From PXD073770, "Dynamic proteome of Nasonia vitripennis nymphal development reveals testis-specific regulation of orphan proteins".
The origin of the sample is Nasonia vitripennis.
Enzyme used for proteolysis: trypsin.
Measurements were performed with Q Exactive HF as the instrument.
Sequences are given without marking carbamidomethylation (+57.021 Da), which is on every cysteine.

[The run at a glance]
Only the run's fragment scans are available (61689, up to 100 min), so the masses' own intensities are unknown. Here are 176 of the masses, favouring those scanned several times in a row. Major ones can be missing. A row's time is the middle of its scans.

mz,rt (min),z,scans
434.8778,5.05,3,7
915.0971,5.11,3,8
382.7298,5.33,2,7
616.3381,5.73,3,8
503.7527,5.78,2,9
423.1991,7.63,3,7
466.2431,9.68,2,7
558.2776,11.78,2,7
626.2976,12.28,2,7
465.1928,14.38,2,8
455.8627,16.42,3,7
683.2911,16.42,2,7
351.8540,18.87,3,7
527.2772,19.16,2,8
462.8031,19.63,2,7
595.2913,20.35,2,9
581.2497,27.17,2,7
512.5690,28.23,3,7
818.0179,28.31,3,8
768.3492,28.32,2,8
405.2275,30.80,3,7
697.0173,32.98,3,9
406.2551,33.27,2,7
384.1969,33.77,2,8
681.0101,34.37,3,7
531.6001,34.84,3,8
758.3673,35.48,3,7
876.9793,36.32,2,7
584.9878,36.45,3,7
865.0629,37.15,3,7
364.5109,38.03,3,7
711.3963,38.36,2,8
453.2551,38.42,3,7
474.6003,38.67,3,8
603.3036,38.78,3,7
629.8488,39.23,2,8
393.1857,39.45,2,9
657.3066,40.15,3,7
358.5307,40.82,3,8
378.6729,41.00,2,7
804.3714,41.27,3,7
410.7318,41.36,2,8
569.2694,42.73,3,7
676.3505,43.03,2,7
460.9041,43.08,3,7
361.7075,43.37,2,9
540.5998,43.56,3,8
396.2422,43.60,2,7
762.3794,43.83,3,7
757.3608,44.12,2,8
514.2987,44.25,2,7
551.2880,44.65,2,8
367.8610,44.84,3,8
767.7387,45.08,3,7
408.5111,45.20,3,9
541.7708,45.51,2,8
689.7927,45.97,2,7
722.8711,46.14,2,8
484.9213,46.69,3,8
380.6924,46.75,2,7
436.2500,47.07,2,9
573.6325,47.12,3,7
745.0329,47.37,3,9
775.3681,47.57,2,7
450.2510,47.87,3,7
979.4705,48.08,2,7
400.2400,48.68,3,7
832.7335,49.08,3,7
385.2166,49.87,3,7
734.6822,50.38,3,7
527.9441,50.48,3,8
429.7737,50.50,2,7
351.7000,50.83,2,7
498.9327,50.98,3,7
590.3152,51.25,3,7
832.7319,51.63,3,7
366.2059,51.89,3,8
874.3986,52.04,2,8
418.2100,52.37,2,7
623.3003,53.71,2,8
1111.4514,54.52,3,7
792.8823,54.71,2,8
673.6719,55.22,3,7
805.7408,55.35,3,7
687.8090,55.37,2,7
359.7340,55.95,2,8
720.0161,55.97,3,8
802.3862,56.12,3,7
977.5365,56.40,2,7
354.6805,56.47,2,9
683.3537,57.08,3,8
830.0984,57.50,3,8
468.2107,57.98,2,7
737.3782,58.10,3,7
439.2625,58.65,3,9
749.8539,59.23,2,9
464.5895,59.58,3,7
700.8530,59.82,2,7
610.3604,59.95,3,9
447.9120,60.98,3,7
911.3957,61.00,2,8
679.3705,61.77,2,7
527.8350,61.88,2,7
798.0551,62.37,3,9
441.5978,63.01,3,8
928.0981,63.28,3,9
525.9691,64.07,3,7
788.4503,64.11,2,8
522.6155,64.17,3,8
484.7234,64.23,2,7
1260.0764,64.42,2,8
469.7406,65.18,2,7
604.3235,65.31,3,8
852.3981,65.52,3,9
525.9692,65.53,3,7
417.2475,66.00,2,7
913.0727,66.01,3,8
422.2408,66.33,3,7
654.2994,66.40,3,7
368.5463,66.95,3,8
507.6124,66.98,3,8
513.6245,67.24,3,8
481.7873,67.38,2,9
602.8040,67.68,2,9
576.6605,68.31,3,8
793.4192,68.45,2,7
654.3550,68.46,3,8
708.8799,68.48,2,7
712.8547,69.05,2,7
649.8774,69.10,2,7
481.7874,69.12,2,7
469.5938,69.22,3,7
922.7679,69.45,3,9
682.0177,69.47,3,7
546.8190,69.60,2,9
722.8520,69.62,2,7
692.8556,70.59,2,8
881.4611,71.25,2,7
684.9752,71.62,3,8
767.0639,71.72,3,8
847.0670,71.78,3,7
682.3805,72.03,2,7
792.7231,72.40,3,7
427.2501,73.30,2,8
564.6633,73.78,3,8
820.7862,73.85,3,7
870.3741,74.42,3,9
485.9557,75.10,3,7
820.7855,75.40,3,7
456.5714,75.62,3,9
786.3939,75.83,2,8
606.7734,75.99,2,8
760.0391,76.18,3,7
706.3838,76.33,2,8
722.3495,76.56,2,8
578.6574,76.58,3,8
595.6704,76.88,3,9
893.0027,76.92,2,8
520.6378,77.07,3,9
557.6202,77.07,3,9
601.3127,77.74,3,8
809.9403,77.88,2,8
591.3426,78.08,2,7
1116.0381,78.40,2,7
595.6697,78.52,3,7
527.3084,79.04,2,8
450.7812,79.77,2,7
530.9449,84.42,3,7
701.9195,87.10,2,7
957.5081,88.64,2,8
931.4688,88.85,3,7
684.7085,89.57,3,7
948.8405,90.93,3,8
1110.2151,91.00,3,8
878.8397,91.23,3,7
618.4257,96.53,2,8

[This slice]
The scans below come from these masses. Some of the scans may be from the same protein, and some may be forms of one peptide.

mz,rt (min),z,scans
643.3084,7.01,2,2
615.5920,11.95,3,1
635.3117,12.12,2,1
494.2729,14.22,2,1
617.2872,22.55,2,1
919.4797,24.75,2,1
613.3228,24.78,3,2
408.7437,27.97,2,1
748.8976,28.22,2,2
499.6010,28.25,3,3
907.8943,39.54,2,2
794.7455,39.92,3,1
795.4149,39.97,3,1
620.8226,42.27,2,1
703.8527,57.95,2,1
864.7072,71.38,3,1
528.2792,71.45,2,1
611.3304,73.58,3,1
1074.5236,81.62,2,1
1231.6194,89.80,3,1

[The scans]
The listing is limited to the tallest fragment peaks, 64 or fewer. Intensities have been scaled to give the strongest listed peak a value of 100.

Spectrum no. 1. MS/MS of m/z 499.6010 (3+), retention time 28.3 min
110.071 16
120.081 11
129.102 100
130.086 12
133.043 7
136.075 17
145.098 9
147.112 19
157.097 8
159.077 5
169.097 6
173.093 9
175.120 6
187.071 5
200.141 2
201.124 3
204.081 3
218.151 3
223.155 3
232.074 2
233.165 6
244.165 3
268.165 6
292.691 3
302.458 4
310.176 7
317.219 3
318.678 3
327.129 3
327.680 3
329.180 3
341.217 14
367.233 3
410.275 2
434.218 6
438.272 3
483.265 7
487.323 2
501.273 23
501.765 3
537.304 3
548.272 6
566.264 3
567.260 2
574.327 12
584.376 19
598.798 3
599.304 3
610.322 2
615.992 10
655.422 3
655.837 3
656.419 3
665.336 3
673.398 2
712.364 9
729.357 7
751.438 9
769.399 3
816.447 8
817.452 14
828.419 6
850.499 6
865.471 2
Possible peptides: {"QKDGPGVCAPAVVAK": "fairly confident"}
Labelled peaks:
120.081 b2-H2O(2+)
129.102 y1-H2O
130.086 y1-NH3
133.043 C(cam) immonium
147.112 y1
200.141 y2-H2O
201.124 y2-NH3
218.151 y2
244.165 y5(2+)
292.691 y6(2+)
317.219 y3
487.323 y5
566.264 b6-NH3
584.376 y6
655.422 y7
665.336 b7-NH3

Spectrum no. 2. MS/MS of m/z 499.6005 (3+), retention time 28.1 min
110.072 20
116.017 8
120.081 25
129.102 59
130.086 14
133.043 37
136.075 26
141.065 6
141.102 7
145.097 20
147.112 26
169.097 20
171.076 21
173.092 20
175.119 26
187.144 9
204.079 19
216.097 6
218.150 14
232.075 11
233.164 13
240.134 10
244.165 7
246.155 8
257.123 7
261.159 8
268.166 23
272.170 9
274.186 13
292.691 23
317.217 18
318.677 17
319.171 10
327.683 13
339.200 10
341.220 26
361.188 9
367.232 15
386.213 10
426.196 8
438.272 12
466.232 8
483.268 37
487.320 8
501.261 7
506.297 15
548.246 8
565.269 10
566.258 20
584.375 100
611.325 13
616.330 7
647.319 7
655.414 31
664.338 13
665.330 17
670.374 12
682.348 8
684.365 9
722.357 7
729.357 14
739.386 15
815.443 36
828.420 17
The same precursor as scan 1 and at about the same time. The peaks in common include scan 1's y1, y2, y3, y5, y5(2+), y6, y6(2+) and y7.
Possible peptides: {"QKDGPGVCAPAVVAK": "confident"}
Labelled peaks:
120.081 b2-H2O(2+)
129.102 y1-H2O
130.086 y1-NH3
133.043 C(cam) immonium
147.112 y1
218.150 y2
240.134 b2-NH3
244.165 y5(2+)
268.166 int(PAV)
292.691 y6(2+)
317.217 y3
339.200 int(APAV)
341.220 int(AVVA)
367.232 int(PAVV)
438.272 int(PAVVA)
487.320 y5
565.269 b6-H2O
566.258 b6-NH3
584.375 y6
655.414 y7
664.338 b7-H2O
665.330 b7-NH3
682.348 b7
815.443 y8

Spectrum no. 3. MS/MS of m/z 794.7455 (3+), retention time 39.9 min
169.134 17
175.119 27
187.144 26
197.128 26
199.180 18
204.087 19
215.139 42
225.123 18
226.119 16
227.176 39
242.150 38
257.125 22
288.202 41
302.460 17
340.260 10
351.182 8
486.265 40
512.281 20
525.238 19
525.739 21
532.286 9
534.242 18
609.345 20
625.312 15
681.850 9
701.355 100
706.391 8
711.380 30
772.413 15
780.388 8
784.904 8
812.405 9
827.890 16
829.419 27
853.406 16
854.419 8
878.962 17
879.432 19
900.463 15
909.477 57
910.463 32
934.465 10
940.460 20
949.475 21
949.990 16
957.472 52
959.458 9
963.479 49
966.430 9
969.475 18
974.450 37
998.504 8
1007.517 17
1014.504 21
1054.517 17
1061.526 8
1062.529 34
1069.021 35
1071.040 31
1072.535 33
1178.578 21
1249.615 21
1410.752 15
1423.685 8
Possible peptides: {"IQQQQSQMPIKYPTPQPQNK": "fairly confident"}
Labelled peaks:
225.123 b2-NH3
242.150 b2
486.265 y4
711.380 y6
878.962 y15(2+)
909.477 y8
934.465 y16-NH3(2+)
940.460 b16-NH3(2+)
998.504 y17-NH3(2+)
1054.517 y9-H2O
1061.526 b18(2+)
1062.529 y18-NH3(2+)
1071.040 y18(2+)
1072.535 y9
1410.752 y12

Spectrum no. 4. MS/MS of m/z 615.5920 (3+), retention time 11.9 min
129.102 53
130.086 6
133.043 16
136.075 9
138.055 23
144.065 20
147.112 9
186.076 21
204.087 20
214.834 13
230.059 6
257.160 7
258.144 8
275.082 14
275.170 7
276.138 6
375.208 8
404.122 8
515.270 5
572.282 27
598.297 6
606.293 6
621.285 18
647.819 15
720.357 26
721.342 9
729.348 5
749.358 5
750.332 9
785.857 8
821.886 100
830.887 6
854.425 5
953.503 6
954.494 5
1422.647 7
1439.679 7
Possible peptides: {"CNEM[Oxidation]SESLKESGSDQK": "fairly confident"}
Labelled peaks:
129.102 y1-H2O
130.086 y1-NH3
133.043 a1
147.112 y1
257.160 y2-H2O
258.144 y2-NH3
275.082 b2
275.170 y2
404.122 b3
621.285 y6
647.819 y12(2+)
721.342 y13(2+)
750.332 y7
785.857 y14(2+)

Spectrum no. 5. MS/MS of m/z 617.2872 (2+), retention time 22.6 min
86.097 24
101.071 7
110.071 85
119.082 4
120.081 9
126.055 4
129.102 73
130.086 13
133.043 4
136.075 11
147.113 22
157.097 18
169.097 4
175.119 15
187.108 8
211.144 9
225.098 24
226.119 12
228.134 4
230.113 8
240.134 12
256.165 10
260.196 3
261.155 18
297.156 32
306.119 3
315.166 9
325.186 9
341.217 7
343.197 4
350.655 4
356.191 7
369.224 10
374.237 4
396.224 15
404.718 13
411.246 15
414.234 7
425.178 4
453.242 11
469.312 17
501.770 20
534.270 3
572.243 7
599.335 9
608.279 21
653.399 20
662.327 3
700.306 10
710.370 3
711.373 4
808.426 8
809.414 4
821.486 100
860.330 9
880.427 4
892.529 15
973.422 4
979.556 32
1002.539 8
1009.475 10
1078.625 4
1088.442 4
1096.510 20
Possible peptides: {"HSEAFQCLNK": "confident"}
Labelled peaks:
86.097 L/I immonium
101.071 Q immonium
110.071 H immonium
120.081 F immonium
129.102 y1-H2O
130.086 y1-NH3
133.043 C(cam) immonium
147.113 y1
225.098 b2
261.155 y2
350.655 b6(2+)
374.237 y3
425.178 b4
534.270 y4
572.243 b5
608.279 prec-H2O(2+)
662.327 y5
700.306 b6
860.330 b7
880.427 y7
973.422 b8
1009.475 y8
1096.510 y9
Likely interfering peptide: GVVSAPAPSPPKK [z=2] - b2 157.097, b3 256.165, b4 343.197, b5 414.234, y4 469.312, y6 653.399, y8 821.486, y10 979.556, y11 1078.625

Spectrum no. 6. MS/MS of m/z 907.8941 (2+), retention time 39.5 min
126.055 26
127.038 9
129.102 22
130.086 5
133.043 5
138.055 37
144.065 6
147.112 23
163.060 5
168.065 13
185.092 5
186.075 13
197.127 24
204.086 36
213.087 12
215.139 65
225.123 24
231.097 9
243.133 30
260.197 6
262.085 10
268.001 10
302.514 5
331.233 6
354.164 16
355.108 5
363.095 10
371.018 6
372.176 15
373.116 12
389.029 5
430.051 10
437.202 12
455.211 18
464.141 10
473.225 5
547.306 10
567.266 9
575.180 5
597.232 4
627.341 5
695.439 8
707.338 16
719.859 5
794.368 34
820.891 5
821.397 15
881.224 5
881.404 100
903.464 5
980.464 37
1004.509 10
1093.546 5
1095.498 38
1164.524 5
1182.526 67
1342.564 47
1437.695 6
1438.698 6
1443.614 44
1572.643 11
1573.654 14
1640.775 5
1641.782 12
Possible peptides: {"EIETCSDVSSCSEALK": "confident"}
Labelled peaks:
129.102 y1-H2O
130.086 y1-NH3
133.043 C(cam) immonium
147.112 y1
213.087 int(ET-H2O)
215.139 a2
225.123 b2-H2O
231.097 int(ET)
243.133 b2
260.197 y2
262.085 int(TC)
331.233 y3
354.164 b3-H2O
363.095 int(CSD)
372.176 b3
455.211 b4-H2O
464.141 int(TCSD)
473.225 b4
547.306 y5
707.338 y6
794.368 y7
881.404 y8
980.464 y9
1095.498 y10
1164.524 y11-H2O
1182.526 y11
1342.564 y12
1443.614 y13
1572.643 y14
1573.654 y14+i

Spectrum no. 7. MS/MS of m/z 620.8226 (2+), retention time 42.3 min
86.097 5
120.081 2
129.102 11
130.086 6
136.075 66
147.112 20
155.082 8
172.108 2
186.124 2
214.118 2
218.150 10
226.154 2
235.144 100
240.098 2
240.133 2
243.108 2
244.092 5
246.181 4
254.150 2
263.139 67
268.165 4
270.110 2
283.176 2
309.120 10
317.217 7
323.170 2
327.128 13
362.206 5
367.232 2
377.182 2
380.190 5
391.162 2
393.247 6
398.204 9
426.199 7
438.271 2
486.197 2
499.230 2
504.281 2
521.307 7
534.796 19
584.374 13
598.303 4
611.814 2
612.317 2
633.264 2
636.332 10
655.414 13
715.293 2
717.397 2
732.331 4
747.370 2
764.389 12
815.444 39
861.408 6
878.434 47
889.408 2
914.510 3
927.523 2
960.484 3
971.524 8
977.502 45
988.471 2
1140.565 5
Compared with scan 2, this peptide measures about 256.15 Da lighter. Recurring here: scan 2's y1, y2, y3, y6, y7 and y8. Moved by the same mass: scan 2's b7 to 426.199 (b5 here).
Possible peptides: {"DGPGVCAPAVVAK": "confident"}
Labelled peaks:
129.102 y1-H2O
130.086 y1-NH3
147.112 y1
218.150 y2
240.133 int(APA)
254.150 int(PGV)
268.165 int(PAV)
270.110 b3
309.120 b4-H2O
317.217 y3
327.128 b4
367.232 int(PAVV)
398.204 a5
426.199 b5
438.271 int(PAVVA)
534.796 y11(2+)
584.374 y6
611.814 prec-H2O(2+)
612.317 prec-H2O(2+)+i
655.414 y7
815.444 y8
914.510 y9
971.524 y10
Likely interfering peptide: VYVNQDQFVK [z=2] - y2 246.181, b2 263.139, b3 362.206, y3 393.247, y4 521.307, y5 636.332, y6 764.389, y7 878.434, y8 977.502, y9 1140.565

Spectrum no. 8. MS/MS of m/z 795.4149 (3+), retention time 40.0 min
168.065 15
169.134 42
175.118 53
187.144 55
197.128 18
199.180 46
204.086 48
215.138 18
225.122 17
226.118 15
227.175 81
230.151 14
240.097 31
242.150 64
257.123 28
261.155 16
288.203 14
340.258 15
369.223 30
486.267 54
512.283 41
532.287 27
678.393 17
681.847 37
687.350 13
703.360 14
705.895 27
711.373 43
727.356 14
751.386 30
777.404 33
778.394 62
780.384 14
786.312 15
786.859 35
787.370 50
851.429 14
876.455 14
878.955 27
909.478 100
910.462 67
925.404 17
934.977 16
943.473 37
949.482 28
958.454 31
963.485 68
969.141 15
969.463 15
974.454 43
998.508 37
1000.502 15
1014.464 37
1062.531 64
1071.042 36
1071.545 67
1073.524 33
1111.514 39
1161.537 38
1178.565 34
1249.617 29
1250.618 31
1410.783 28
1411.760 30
Possible peptides: {"IQQQQSQMPIKYPTPQPQNK at M+2": "fairly confident"}
Labelled peaks:
225.122 b2-NH3
242.150 b2
261.155 y2
486.267 y4
705.895 y12(2+)
711.373 y6
878.955 y15(2+)
909.478 y8
998.508 y17-NH3(2+)
1062.531 y18-NH3(2+)
1071.042 y18(2+)
1071.545 y18(2+)+i
1410.783 y12

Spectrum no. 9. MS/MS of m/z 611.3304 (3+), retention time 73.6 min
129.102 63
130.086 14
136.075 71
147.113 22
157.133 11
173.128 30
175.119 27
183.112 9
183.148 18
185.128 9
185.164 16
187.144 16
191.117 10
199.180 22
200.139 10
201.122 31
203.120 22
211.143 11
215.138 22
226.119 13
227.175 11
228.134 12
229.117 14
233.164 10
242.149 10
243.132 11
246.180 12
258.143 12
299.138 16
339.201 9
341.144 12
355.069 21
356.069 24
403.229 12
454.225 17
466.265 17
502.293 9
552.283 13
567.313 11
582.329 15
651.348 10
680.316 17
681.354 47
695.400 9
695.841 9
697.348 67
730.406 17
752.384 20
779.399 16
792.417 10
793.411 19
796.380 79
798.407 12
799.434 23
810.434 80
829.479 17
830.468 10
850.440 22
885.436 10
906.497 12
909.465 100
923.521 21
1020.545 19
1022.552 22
Possible peptides: {"DLKPENLLLDSQGYVK": "confident"}
Labelled peaks:
129.102 y1-H2O
130.086 y1-NH3
136.075 Y immonium
147.113 y1
199.180 int(LL-CO)
200.139 int(NL-CO)
201.122 a2
227.175 int(LL)
228.134 int(NL)
229.117 b2
246.180 y2
339.201 b3-H2O
341.144 int(PEN)
454.225 int(PENL)
466.265 y4
567.313 b10-H2O(2+)
680.316 b6-NH3
681.354 y6
697.348 b6
792.417 b7-H2O
793.411 b7-NH3
796.380 y7
810.434 b7
906.497 b8-NH3
909.465 y8
923.521 b8
1022.552 y9
Likely interfering peptide: SLGLANLTFER [z=2] - y1 175.119, b3 258.143, y6 779.399, y7 850.440, y9 1020.545

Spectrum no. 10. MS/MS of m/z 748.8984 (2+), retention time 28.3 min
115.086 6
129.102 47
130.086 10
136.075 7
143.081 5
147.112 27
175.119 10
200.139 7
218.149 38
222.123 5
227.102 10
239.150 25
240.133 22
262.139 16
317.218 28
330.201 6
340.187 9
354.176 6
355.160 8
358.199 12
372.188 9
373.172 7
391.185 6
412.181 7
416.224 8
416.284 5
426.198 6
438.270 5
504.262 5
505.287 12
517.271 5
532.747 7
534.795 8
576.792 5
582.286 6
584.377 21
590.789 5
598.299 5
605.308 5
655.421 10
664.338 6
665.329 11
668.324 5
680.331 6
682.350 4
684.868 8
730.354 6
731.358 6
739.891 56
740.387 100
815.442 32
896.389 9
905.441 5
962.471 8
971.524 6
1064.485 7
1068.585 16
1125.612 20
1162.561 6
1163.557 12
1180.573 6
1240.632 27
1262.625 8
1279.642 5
Same neutral mass as scan 1, at another charge and at about the same time. The peaks in common include scan 1's y1, y2, y3 and y6.
Possible peptides: {"QKDGPGVCAPAVVAK": "confident"}
Labelled peaks:
129.102 y1-H2O
130.086 y1-NH3
147.112 y1
200.139 y2-H2O
218.149 y2
239.150 b2-H2O
240.133 b2-NH3
317.218 y3
354.176 b3-H2O
355.160 b3-NH3
372.188 b3
412.181 b4-NH3
416.284 y4
438.270 int(PAVVA)
532.747 b11-NH3(2+)
534.795 y11(2+)
584.377 y6
590.789 b12(2+)
664.338 b7-H2O
665.329 b7-NH3
682.350 b7
684.868 y14(2+)
739.891 prec-H2O(2+)
740.387 prec-NH3(2+)
815.442 y8
896.389 b9-NH3
971.524 y10
1064.485 b11-NH3
1068.585 y11
1125.612 y12
1162.561 b12-H2O
1163.557 b12-NH3
1180.573 b12
1240.632 y13
1262.625 b13-NH3
1279.642 b13

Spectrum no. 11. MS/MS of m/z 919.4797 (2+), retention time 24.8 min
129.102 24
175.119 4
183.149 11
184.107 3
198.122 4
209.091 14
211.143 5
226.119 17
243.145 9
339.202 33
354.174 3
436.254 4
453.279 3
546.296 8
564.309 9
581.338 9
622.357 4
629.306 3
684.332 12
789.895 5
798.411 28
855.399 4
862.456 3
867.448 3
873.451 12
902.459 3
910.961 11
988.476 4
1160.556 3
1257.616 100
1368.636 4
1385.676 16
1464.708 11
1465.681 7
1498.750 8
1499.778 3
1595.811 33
Possible peptides: {"NKPIQPTADNNVGNVTR": "confident"}
Labelled peaks:
175.119 y1
183.149 int(PI-CO)
211.143 int(PI)
226.119 b2-NH3
243.145 b2
339.202 int(PIQ)
436.254 b4-NH3
453.279 b4
546.296 y5
564.309 b5-NH3
581.338 b5
629.306 y12(2+)
684.332 y13-H2O(2+)
789.895 y15-NH3(2+)
798.411 y15(2+)
862.456 y16(2+)
873.451 y8
910.961 prec-NH3(2+)
988.476 y9
1160.556 y11
1257.616 y12
1368.636 y13-NH3
1385.676 y13
1498.750 y14
1595.811 y15

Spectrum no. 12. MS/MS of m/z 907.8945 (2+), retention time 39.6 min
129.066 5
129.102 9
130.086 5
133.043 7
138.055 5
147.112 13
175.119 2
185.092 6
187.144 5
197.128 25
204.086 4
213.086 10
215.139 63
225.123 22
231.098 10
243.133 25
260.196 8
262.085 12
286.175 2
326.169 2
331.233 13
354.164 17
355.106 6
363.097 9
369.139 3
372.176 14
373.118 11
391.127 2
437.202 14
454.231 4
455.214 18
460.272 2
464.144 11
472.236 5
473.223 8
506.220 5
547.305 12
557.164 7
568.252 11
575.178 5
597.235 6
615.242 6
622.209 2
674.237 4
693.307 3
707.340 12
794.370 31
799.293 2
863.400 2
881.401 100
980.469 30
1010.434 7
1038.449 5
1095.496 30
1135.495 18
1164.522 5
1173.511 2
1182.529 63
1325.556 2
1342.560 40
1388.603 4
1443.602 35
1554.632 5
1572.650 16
The same precursor as scan 6 and at about the same time. The peaks in common include scan 6's y7, y8, y9, y10, y11, y12, y13 and y14.
Possible peptides: {"EIETCSDVSSCSEALK": "confident"}
Labelled peaks:
129.102 y1-H2O
130.086 y1-NH3
133.043 C(cam) immonium
147.112 y1
213.086 int(ET-H2O)
215.139 a2
225.123 b2-H2O
231.098 int(ET)
243.133 b2
260.196 y2
262.085 int(TC)
331.233 y3
354.164 b3-H2O
363.097 int(CSD)
372.176 b3
373.118 int(ETC-H2O)
391.127 int(ETC)
455.214 b4-H2O
460.272 y4
464.144 int(TCSD)
473.223 b4
547.305 y5
615.242 b5-H2O
707.340 y6
794.370 y7
881.401 y8
980.469 y9
1095.496 y10
1164.522 y11-H2O
1182.529 y11
1342.560 y12
1443.602 y13
1554.632 y14-H2O
1572.650 y14

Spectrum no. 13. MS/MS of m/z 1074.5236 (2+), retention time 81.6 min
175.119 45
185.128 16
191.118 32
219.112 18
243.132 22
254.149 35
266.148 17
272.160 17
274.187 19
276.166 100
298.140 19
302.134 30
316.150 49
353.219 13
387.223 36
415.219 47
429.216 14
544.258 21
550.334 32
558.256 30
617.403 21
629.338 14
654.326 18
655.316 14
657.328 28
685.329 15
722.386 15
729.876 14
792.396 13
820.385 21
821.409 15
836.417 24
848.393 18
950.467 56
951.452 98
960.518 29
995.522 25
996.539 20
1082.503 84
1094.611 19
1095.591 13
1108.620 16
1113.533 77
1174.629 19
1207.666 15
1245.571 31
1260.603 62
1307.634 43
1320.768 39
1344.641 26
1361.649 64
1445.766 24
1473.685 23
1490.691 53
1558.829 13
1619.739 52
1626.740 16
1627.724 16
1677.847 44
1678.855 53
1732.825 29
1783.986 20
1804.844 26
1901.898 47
Possible peptides: {"ISDVLEETFYNNGDYIVR at M+1": "confident"}
Labelled peaks:
175.119 y1
274.187 y2
298.140 b3-H2O
302.134 int(SDV)
316.150 b3
387.223 a4
415.219 b4
550.334 y4
722.386 y6
950.467 y8
1113.533 y9
1260.603 y10
1361.649 y11
1490.691 y12
1619.739 y13
1732.825 y14

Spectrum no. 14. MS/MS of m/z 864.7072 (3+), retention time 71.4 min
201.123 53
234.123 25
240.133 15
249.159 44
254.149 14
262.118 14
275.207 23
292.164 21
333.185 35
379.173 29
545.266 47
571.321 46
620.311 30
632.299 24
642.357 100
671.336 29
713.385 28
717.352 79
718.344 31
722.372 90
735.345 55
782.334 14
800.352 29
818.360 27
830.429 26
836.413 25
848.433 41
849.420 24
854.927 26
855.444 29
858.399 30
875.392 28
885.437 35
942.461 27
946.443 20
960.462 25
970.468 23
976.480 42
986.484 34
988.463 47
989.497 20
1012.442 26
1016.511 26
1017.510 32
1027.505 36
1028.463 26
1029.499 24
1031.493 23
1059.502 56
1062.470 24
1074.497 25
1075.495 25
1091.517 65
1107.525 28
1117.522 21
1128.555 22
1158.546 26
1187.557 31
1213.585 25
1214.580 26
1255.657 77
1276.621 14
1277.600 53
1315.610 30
Possible peptides: not identified
Part of the spectrum fits: YTEHSTVGLAQQWDQLDQLGM[Oxidation]R [z=3] - y3 379.173, y6 735.345, y7 848.433, b8 875.392, y9 1091.517, y10 1277.600

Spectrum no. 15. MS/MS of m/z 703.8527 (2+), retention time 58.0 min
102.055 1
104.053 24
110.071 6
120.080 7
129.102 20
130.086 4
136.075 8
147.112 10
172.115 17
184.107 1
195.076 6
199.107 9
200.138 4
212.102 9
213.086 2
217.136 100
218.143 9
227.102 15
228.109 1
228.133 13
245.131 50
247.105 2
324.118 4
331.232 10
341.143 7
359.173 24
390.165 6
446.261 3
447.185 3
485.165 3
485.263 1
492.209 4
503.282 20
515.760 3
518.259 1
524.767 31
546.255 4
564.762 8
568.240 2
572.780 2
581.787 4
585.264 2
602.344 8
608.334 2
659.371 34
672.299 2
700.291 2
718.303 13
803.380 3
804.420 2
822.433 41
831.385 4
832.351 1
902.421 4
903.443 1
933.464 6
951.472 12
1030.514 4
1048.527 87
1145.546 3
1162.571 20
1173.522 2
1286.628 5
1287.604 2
Possible peptides: {"MLNPEYGVGDIAK": "confident"}
Labelled peaks:
102.055 E immonium
104.053 M immonium
129.102 y1-H2O
130.086 y1-NH3
136.075 Y immonium
147.112 y1
184.107 int(NP-CO)
199.107 int(PE-CO)
200.138 y2-H2O
212.102 int(NP)
217.136 a2
227.102 int(PE)
228.133 int(LN)
245.131 b2
331.232 y3
341.143 int(NPE)
359.173 b3
390.165 int(PEY)
446.261 y4
447.185 int(PEYG)
485.263 y5-H2O
503.282 y5
515.760 y10-H2O(2+)
524.767 y10(2+)
546.255 int(PEYGV)
568.240 b5-NH3
572.780 y11-H2O(2+)
581.787 y11(2+)
585.264 b5
602.344 y6
659.371 y7
804.420 y8-H2O
822.433 y8
933.464 y9-H2O
951.472 y9
1030.514 y10-H2O
1048.527 y10
1145.546 y11-NH3
1162.571 y11

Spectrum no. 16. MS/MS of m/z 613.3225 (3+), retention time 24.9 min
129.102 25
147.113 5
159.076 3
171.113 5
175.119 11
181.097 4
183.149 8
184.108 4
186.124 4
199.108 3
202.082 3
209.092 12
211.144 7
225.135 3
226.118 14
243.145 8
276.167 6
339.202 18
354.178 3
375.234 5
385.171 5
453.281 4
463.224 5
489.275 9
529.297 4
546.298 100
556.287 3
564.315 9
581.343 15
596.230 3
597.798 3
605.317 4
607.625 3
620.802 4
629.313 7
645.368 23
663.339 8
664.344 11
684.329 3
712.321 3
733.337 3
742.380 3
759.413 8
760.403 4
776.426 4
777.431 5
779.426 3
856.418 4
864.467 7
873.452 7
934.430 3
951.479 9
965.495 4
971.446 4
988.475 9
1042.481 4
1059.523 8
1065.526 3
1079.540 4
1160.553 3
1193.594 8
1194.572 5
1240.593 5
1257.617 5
The same neutral mass as scan 11, at another charge and at about the same time. Recurring here: scan 11's b5, y1, y5, y8, y9, y11, y12 and y12(2+).
Possible peptides: {"NKPIQPTADNNVGNVTR": "fairly confident"}
Labelled peaks:
171.113 int(PT-CO)
175.119 y1
181.097 int(PT-H2O)
183.149 int(PI-CO)
199.108 int(PT)
211.144 int(PI)
225.135 b2-H2O
226.118 b2-NH3
243.145 b2
276.167 y2
339.202 int(PIQ)
375.234 y3
385.171 int(PTAD)
453.281 b4
489.275 y4
546.298 y5
564.315 b5-NH3
581.343 b5
620.802 y12-NH3(2+)
629.313 y12(2+)
645.368 y6
684.329 y13-H2O(2+)
742.380 y7-NH3
759.413 y7
779.426 b7
856.418 y8-NH3
873.452 y8
965.495 b9
971.446 y9-NH3
988.475 y9
1042.481 y10-NH3
1059.523 y10
1079.540 b10
1160.553 y11
1193.594 b11
1240.593 y12-NH3
1257.617 y12

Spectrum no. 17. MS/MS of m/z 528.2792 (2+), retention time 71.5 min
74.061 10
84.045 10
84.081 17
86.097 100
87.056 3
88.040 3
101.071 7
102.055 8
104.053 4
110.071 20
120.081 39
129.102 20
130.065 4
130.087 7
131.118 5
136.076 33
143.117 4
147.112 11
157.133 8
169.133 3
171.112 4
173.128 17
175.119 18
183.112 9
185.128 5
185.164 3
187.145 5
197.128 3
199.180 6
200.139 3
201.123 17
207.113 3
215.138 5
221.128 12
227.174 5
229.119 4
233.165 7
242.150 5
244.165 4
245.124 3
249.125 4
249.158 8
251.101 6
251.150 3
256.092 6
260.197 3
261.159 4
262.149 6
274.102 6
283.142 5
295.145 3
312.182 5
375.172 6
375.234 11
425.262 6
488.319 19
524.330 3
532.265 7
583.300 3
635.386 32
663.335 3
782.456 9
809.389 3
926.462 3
Possible peptides: {"GDTFFIISR": "confident"}
Labelled peaks:
74.061 T immonium
86.097 L/I immonium
88.040 D immonium
120.081 F immonium
173.128 int(IS-CO)
175.119 y1
183.112 int(IS-H2O)
199.180 int(II-CO)
201.123 int(IS)
227.174 int(II)
233.165 int(FI-CO)
245.124 y2-NH3
256.092 b3-H2O
261.159 int(FI)
262.149 y2
274.102 b3
295.145 int(FF)
375.234 y3
488.319 y4
635.386 y5
782.456 y6

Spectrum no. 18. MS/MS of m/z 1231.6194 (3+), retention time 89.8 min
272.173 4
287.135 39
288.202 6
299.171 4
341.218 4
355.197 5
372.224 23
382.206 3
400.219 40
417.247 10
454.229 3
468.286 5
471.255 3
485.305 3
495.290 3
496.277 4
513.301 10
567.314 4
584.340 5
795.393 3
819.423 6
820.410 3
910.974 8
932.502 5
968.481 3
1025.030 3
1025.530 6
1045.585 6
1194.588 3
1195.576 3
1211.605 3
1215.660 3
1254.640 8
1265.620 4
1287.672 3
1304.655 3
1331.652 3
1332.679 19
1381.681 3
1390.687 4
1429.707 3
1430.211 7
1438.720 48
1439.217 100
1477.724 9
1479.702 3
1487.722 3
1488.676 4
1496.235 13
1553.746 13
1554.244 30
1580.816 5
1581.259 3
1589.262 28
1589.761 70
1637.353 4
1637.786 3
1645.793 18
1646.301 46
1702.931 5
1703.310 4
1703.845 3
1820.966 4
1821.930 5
Possible peptides: {"TANIIADDPDGVSCLVIDRETFNQLISSLDEIR at M+3": "confident"}
Labelled peaks:
287.135 b3
288.202 y2
299.171 int(ANI)
341.218 int(NII)
372.224 a4
382.206 b4-H2O
400.219 b4
417.247 y3
485.305 a5
495.290 b5-H2O
496.277 b5-NH3
513.301 b5
567.314 b6-NH3
584.340 b6
819.423 y7
910.974 y15(2+)
932.502 y8
968.481 y16(2+)
1025.030 y17(2+)
1025.530 y17(2+)+i
1045.585 y9
1254.640 y21(2+)
1287.672 y11
1332.679 y23(2+)
1381.681 y24-NH3(2+)
1429.707 y25-H2O(2+)
1430.211 y25-NH3(2+)
1438.720 y25(2+)
1439.217 y25(2+)+i
1479.702 b27(2+)
1487.722 y26-NH3(2+)
1496.235 y26(2+)
1553.746 y27(2+)
1554.244 y27(2+)+i
1589.262 y28(2+)
1589.761 y28(2+)+i
1645.793 y29(2+)
1646.301 y29(2+)+i
1820.966 y15

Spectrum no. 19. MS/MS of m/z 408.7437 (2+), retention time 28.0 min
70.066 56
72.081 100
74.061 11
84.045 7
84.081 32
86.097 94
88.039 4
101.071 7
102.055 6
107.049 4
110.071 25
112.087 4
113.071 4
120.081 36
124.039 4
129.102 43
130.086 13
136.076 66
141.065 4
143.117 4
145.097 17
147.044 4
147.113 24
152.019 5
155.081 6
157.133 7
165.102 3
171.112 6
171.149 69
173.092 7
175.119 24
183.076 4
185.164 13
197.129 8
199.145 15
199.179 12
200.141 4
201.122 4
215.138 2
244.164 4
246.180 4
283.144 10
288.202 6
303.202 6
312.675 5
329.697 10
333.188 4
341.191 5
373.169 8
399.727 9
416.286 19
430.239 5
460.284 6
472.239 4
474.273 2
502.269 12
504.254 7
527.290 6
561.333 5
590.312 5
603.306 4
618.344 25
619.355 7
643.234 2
Possible peptides: {"VVSDLGVK": "confident"}
Labelled peaks:
72.081 V immonium
84.081 K-NH3 immonium
86.097 L/I immonium
88.039 D immonium
129.102 y1-H2O
130.086 y1-NH3
147.113 y1
171.149 a2
199.145 b2
246.180 y2
303.202 y3
373.169 int(SDLG)
416.286 y4
618.344 y6

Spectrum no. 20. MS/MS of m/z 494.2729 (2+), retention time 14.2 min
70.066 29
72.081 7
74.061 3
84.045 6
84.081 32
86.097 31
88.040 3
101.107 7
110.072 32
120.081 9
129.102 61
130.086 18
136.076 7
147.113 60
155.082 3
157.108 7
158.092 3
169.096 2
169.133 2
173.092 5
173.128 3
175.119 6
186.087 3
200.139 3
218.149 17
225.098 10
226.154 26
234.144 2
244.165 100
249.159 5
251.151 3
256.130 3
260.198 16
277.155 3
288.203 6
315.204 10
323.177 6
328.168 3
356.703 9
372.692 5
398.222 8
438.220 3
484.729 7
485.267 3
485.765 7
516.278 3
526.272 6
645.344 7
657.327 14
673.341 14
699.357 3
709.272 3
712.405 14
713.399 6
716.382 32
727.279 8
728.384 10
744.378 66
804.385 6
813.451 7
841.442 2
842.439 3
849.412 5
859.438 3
Possible peptides: {"RPGQSFAPK": "confident"}
Labelled peaks:
70.066 P immonium
84.045 Q-NH3 immonium
84.081 K-NH3 immonium
101.107 K immonium
120.081 F immonium
129.102 y1-H2O
130.086 y1-NH3
147.113 y1
155.082 int(PG)
158.092 int(GQ-CO)
169.096 int(AP)
186.087 int(GQ)
226.154 y2-H2O
244.165 y2
315.204 y3
328.168 b6-H2O(2+)
372.692 b7(2+)
485.267 prec-H2O(2+)
526.272 b5
645.344 a6
673.341 b6
716.382 a7
744.378 b7

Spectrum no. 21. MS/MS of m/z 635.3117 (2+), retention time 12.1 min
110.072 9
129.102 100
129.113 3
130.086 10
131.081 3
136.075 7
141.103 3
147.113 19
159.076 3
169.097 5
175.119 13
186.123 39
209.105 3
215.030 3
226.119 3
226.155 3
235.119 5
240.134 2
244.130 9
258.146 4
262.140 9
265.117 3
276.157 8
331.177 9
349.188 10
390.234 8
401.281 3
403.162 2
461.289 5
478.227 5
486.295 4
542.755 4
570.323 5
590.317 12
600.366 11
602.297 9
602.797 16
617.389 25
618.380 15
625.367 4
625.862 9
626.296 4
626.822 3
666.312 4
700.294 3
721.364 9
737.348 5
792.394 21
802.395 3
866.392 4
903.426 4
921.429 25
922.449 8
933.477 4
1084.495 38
Possible peptides: {"GKYEAMAEKDK": "confident"}
Labelled peaks:
129.102 y1-H2O
130.086 y1-NH3
136.075 Y immonium
147.113 y1
169.097 b2-NH3
186.123 b2
240.134 int(EK-H2O)
244.130 y2-H2O
258.146 int(EK)
262.140 y2
331.177 b3-H2O
349.188 b3
390.234 y3
403.162 int(EAMA)
478.227 b4
542.755 y9(2+)
590.317 y5
626.296 prec-H2O(2+)
721.364 y6
792.394 y7
903.426 y8-H2O
921.429 y8
1084.495 y9

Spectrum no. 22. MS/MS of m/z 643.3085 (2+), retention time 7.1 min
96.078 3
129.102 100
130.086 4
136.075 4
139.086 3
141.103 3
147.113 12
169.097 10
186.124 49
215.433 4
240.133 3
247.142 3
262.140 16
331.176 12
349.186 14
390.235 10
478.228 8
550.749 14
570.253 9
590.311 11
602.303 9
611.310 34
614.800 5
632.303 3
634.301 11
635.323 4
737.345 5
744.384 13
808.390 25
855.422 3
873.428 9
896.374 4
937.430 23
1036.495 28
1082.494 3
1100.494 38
Relative to scan 21, this peptide measures about 15.99 Da heavier. Shared peaks include that scan's b2, b3, b4, y1, y2, y3 and y5. Moved by the same mass, divided by the ion's charge: scan 21's y6 to 737.345, y7 to 808.390, y8 to 937.430, y9 to 1100.494, y9(2+) to 550.749.
Possible peptides: {"GKYEAM[Oxidation]AEKDK": "confident"}
Labelled peaks:
129.102 y1-H2O
130.086 y1-NH3
136.075 Y immonium
147.113 y1
169.097 b2-NH3
186.124 b2
262.140 y2
331.176 b3-H2O
349.186 b3
390.235 y3
478.228 b4
550.749 y9(2+)
570.253 b10(2+)
590.311 y5
611.310 prec-CH4SO(2+)
614.800 y10(2+)
632.303 b6-CH4SO
634.301 prec-H2O(2+)
737.345 y6
744.384 y7-CH4SO
808.390 y7
873.428 y8-CH4SO
896.374 b8
937.430 y8
1036.495 y9-CH4SO
1082.494 y9-H2O
1100.494 y9

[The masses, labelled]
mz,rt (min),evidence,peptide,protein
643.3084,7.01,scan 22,GKYEAM[Oxidation]AEKDK,HMG box domain-containing protein (A0A7M7QCE3)
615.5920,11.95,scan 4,CNEM[Oxidation]SESLKESGSDQK,Uncharacterized protein (A0A7M7G5S8)
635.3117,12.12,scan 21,GKYEAMAEKDK,HMG box domain-containing protein (A0A7M7QCE3)
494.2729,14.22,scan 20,RPGQSFAPK,CBP80/20-dependent translation initiation factor (A0A7M7PXA8)
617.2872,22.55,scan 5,HSEAFQCLNK,Tetratricopeptide repeat protein 14 homolog (A0A7M7G4F4)
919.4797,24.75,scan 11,NKPIQPTADNNVGNVTR,CBP80/20-dependent translation initiation factor (A0A7M7PXA8)
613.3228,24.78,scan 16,NKPIQPTADNNVGNVTR,CBP80/20-dependent translation initiation factor (A0A7M7PXA8)
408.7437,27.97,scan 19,VVSDLGVK,Tetratricopeptide repeat protein 14 homolog (A0A7M7G4F4)
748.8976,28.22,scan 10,QKDGPGVCAPAVVAK,HMG box domain-containing protein (A0A7M7QCE3)
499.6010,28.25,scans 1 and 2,QKDGPGVCAPAVVAK,HMG box domain-containing protein (A0A7M7QCE3)
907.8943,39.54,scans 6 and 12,EIETCSDVSSCSEALK,Uncharacterized protein (A0A7M7G5S8)
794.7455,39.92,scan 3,IQQQQSQMPIKYPTPQPQNK,Tetratricopeptide repeat protein 14 homolog (A0A7M7G4F4)
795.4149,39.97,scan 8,IQQQQSQMPIKYPTPQPQNK at M+2,Tetratricopeptide repeat protein 14 homolog (A0A7M7G4F4)
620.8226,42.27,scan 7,DGPGVCAPAVVAK,HMG box domain-containing protein (A0A7M7QCE3)
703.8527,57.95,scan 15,MLNPEYGVGDIAK,HMG box domain-containing protein (A0A7M7QCE3)
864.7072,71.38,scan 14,unknown,-
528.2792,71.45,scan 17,GDTFFIISR,cGMP-dependent protein kinase (A0A7M7GDM4)
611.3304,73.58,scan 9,DLKPENLLLDSQGYVK,cGMP-dependent protein kinase (A0A7M7GDM4)
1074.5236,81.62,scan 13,ISDVLEETFYNNGDYIVR at M+1,cGMP-dependent protein kinase (A0A7M7GDM4)
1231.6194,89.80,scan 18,TANIIADDPDGVSCLVIDRETFNQLISSLDEIR at M+3,cGMP-dependent protein kinase (A0A7M7GDM4)

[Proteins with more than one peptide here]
- Scans 1, 2, 7, 10, 15, 21 and 22: 4 peptides of HMG box domain-containing protein (A0A7M7QCE3). These scans cover residues 362-374, 389-399 and 413-427 of its 442 residues.
- Scans 3, 5, 8 and 19: 3 peptides of Tetratricopeptide repeat protein 14 homolog (A0A7M7G4F4). These scans cover residues 155-162, 318-327 and 880-899 of its 1348 residues.
- Scans 4, 6 and 12: 2 peptides of Uncharacterized protein (100122902, A0A7M7G5S8). These scans cover residues 19-34 and 37-52 of its 101 residues.
- Scans 9, 13, 17 and 18: 4 peptides of cGMP-dependent protein kinase (A0A7M7GDM4). These scans cover residues 340-357, 362-370, 409-441 and 590-605 of its 777 residues.
- Scans 11, 16 and 20: 2 peptides of CBP80/20-dependent translation initiation factor (A0A7M7PXA8). These scans cover residues 21-29 and 271-287 of its 370 residues.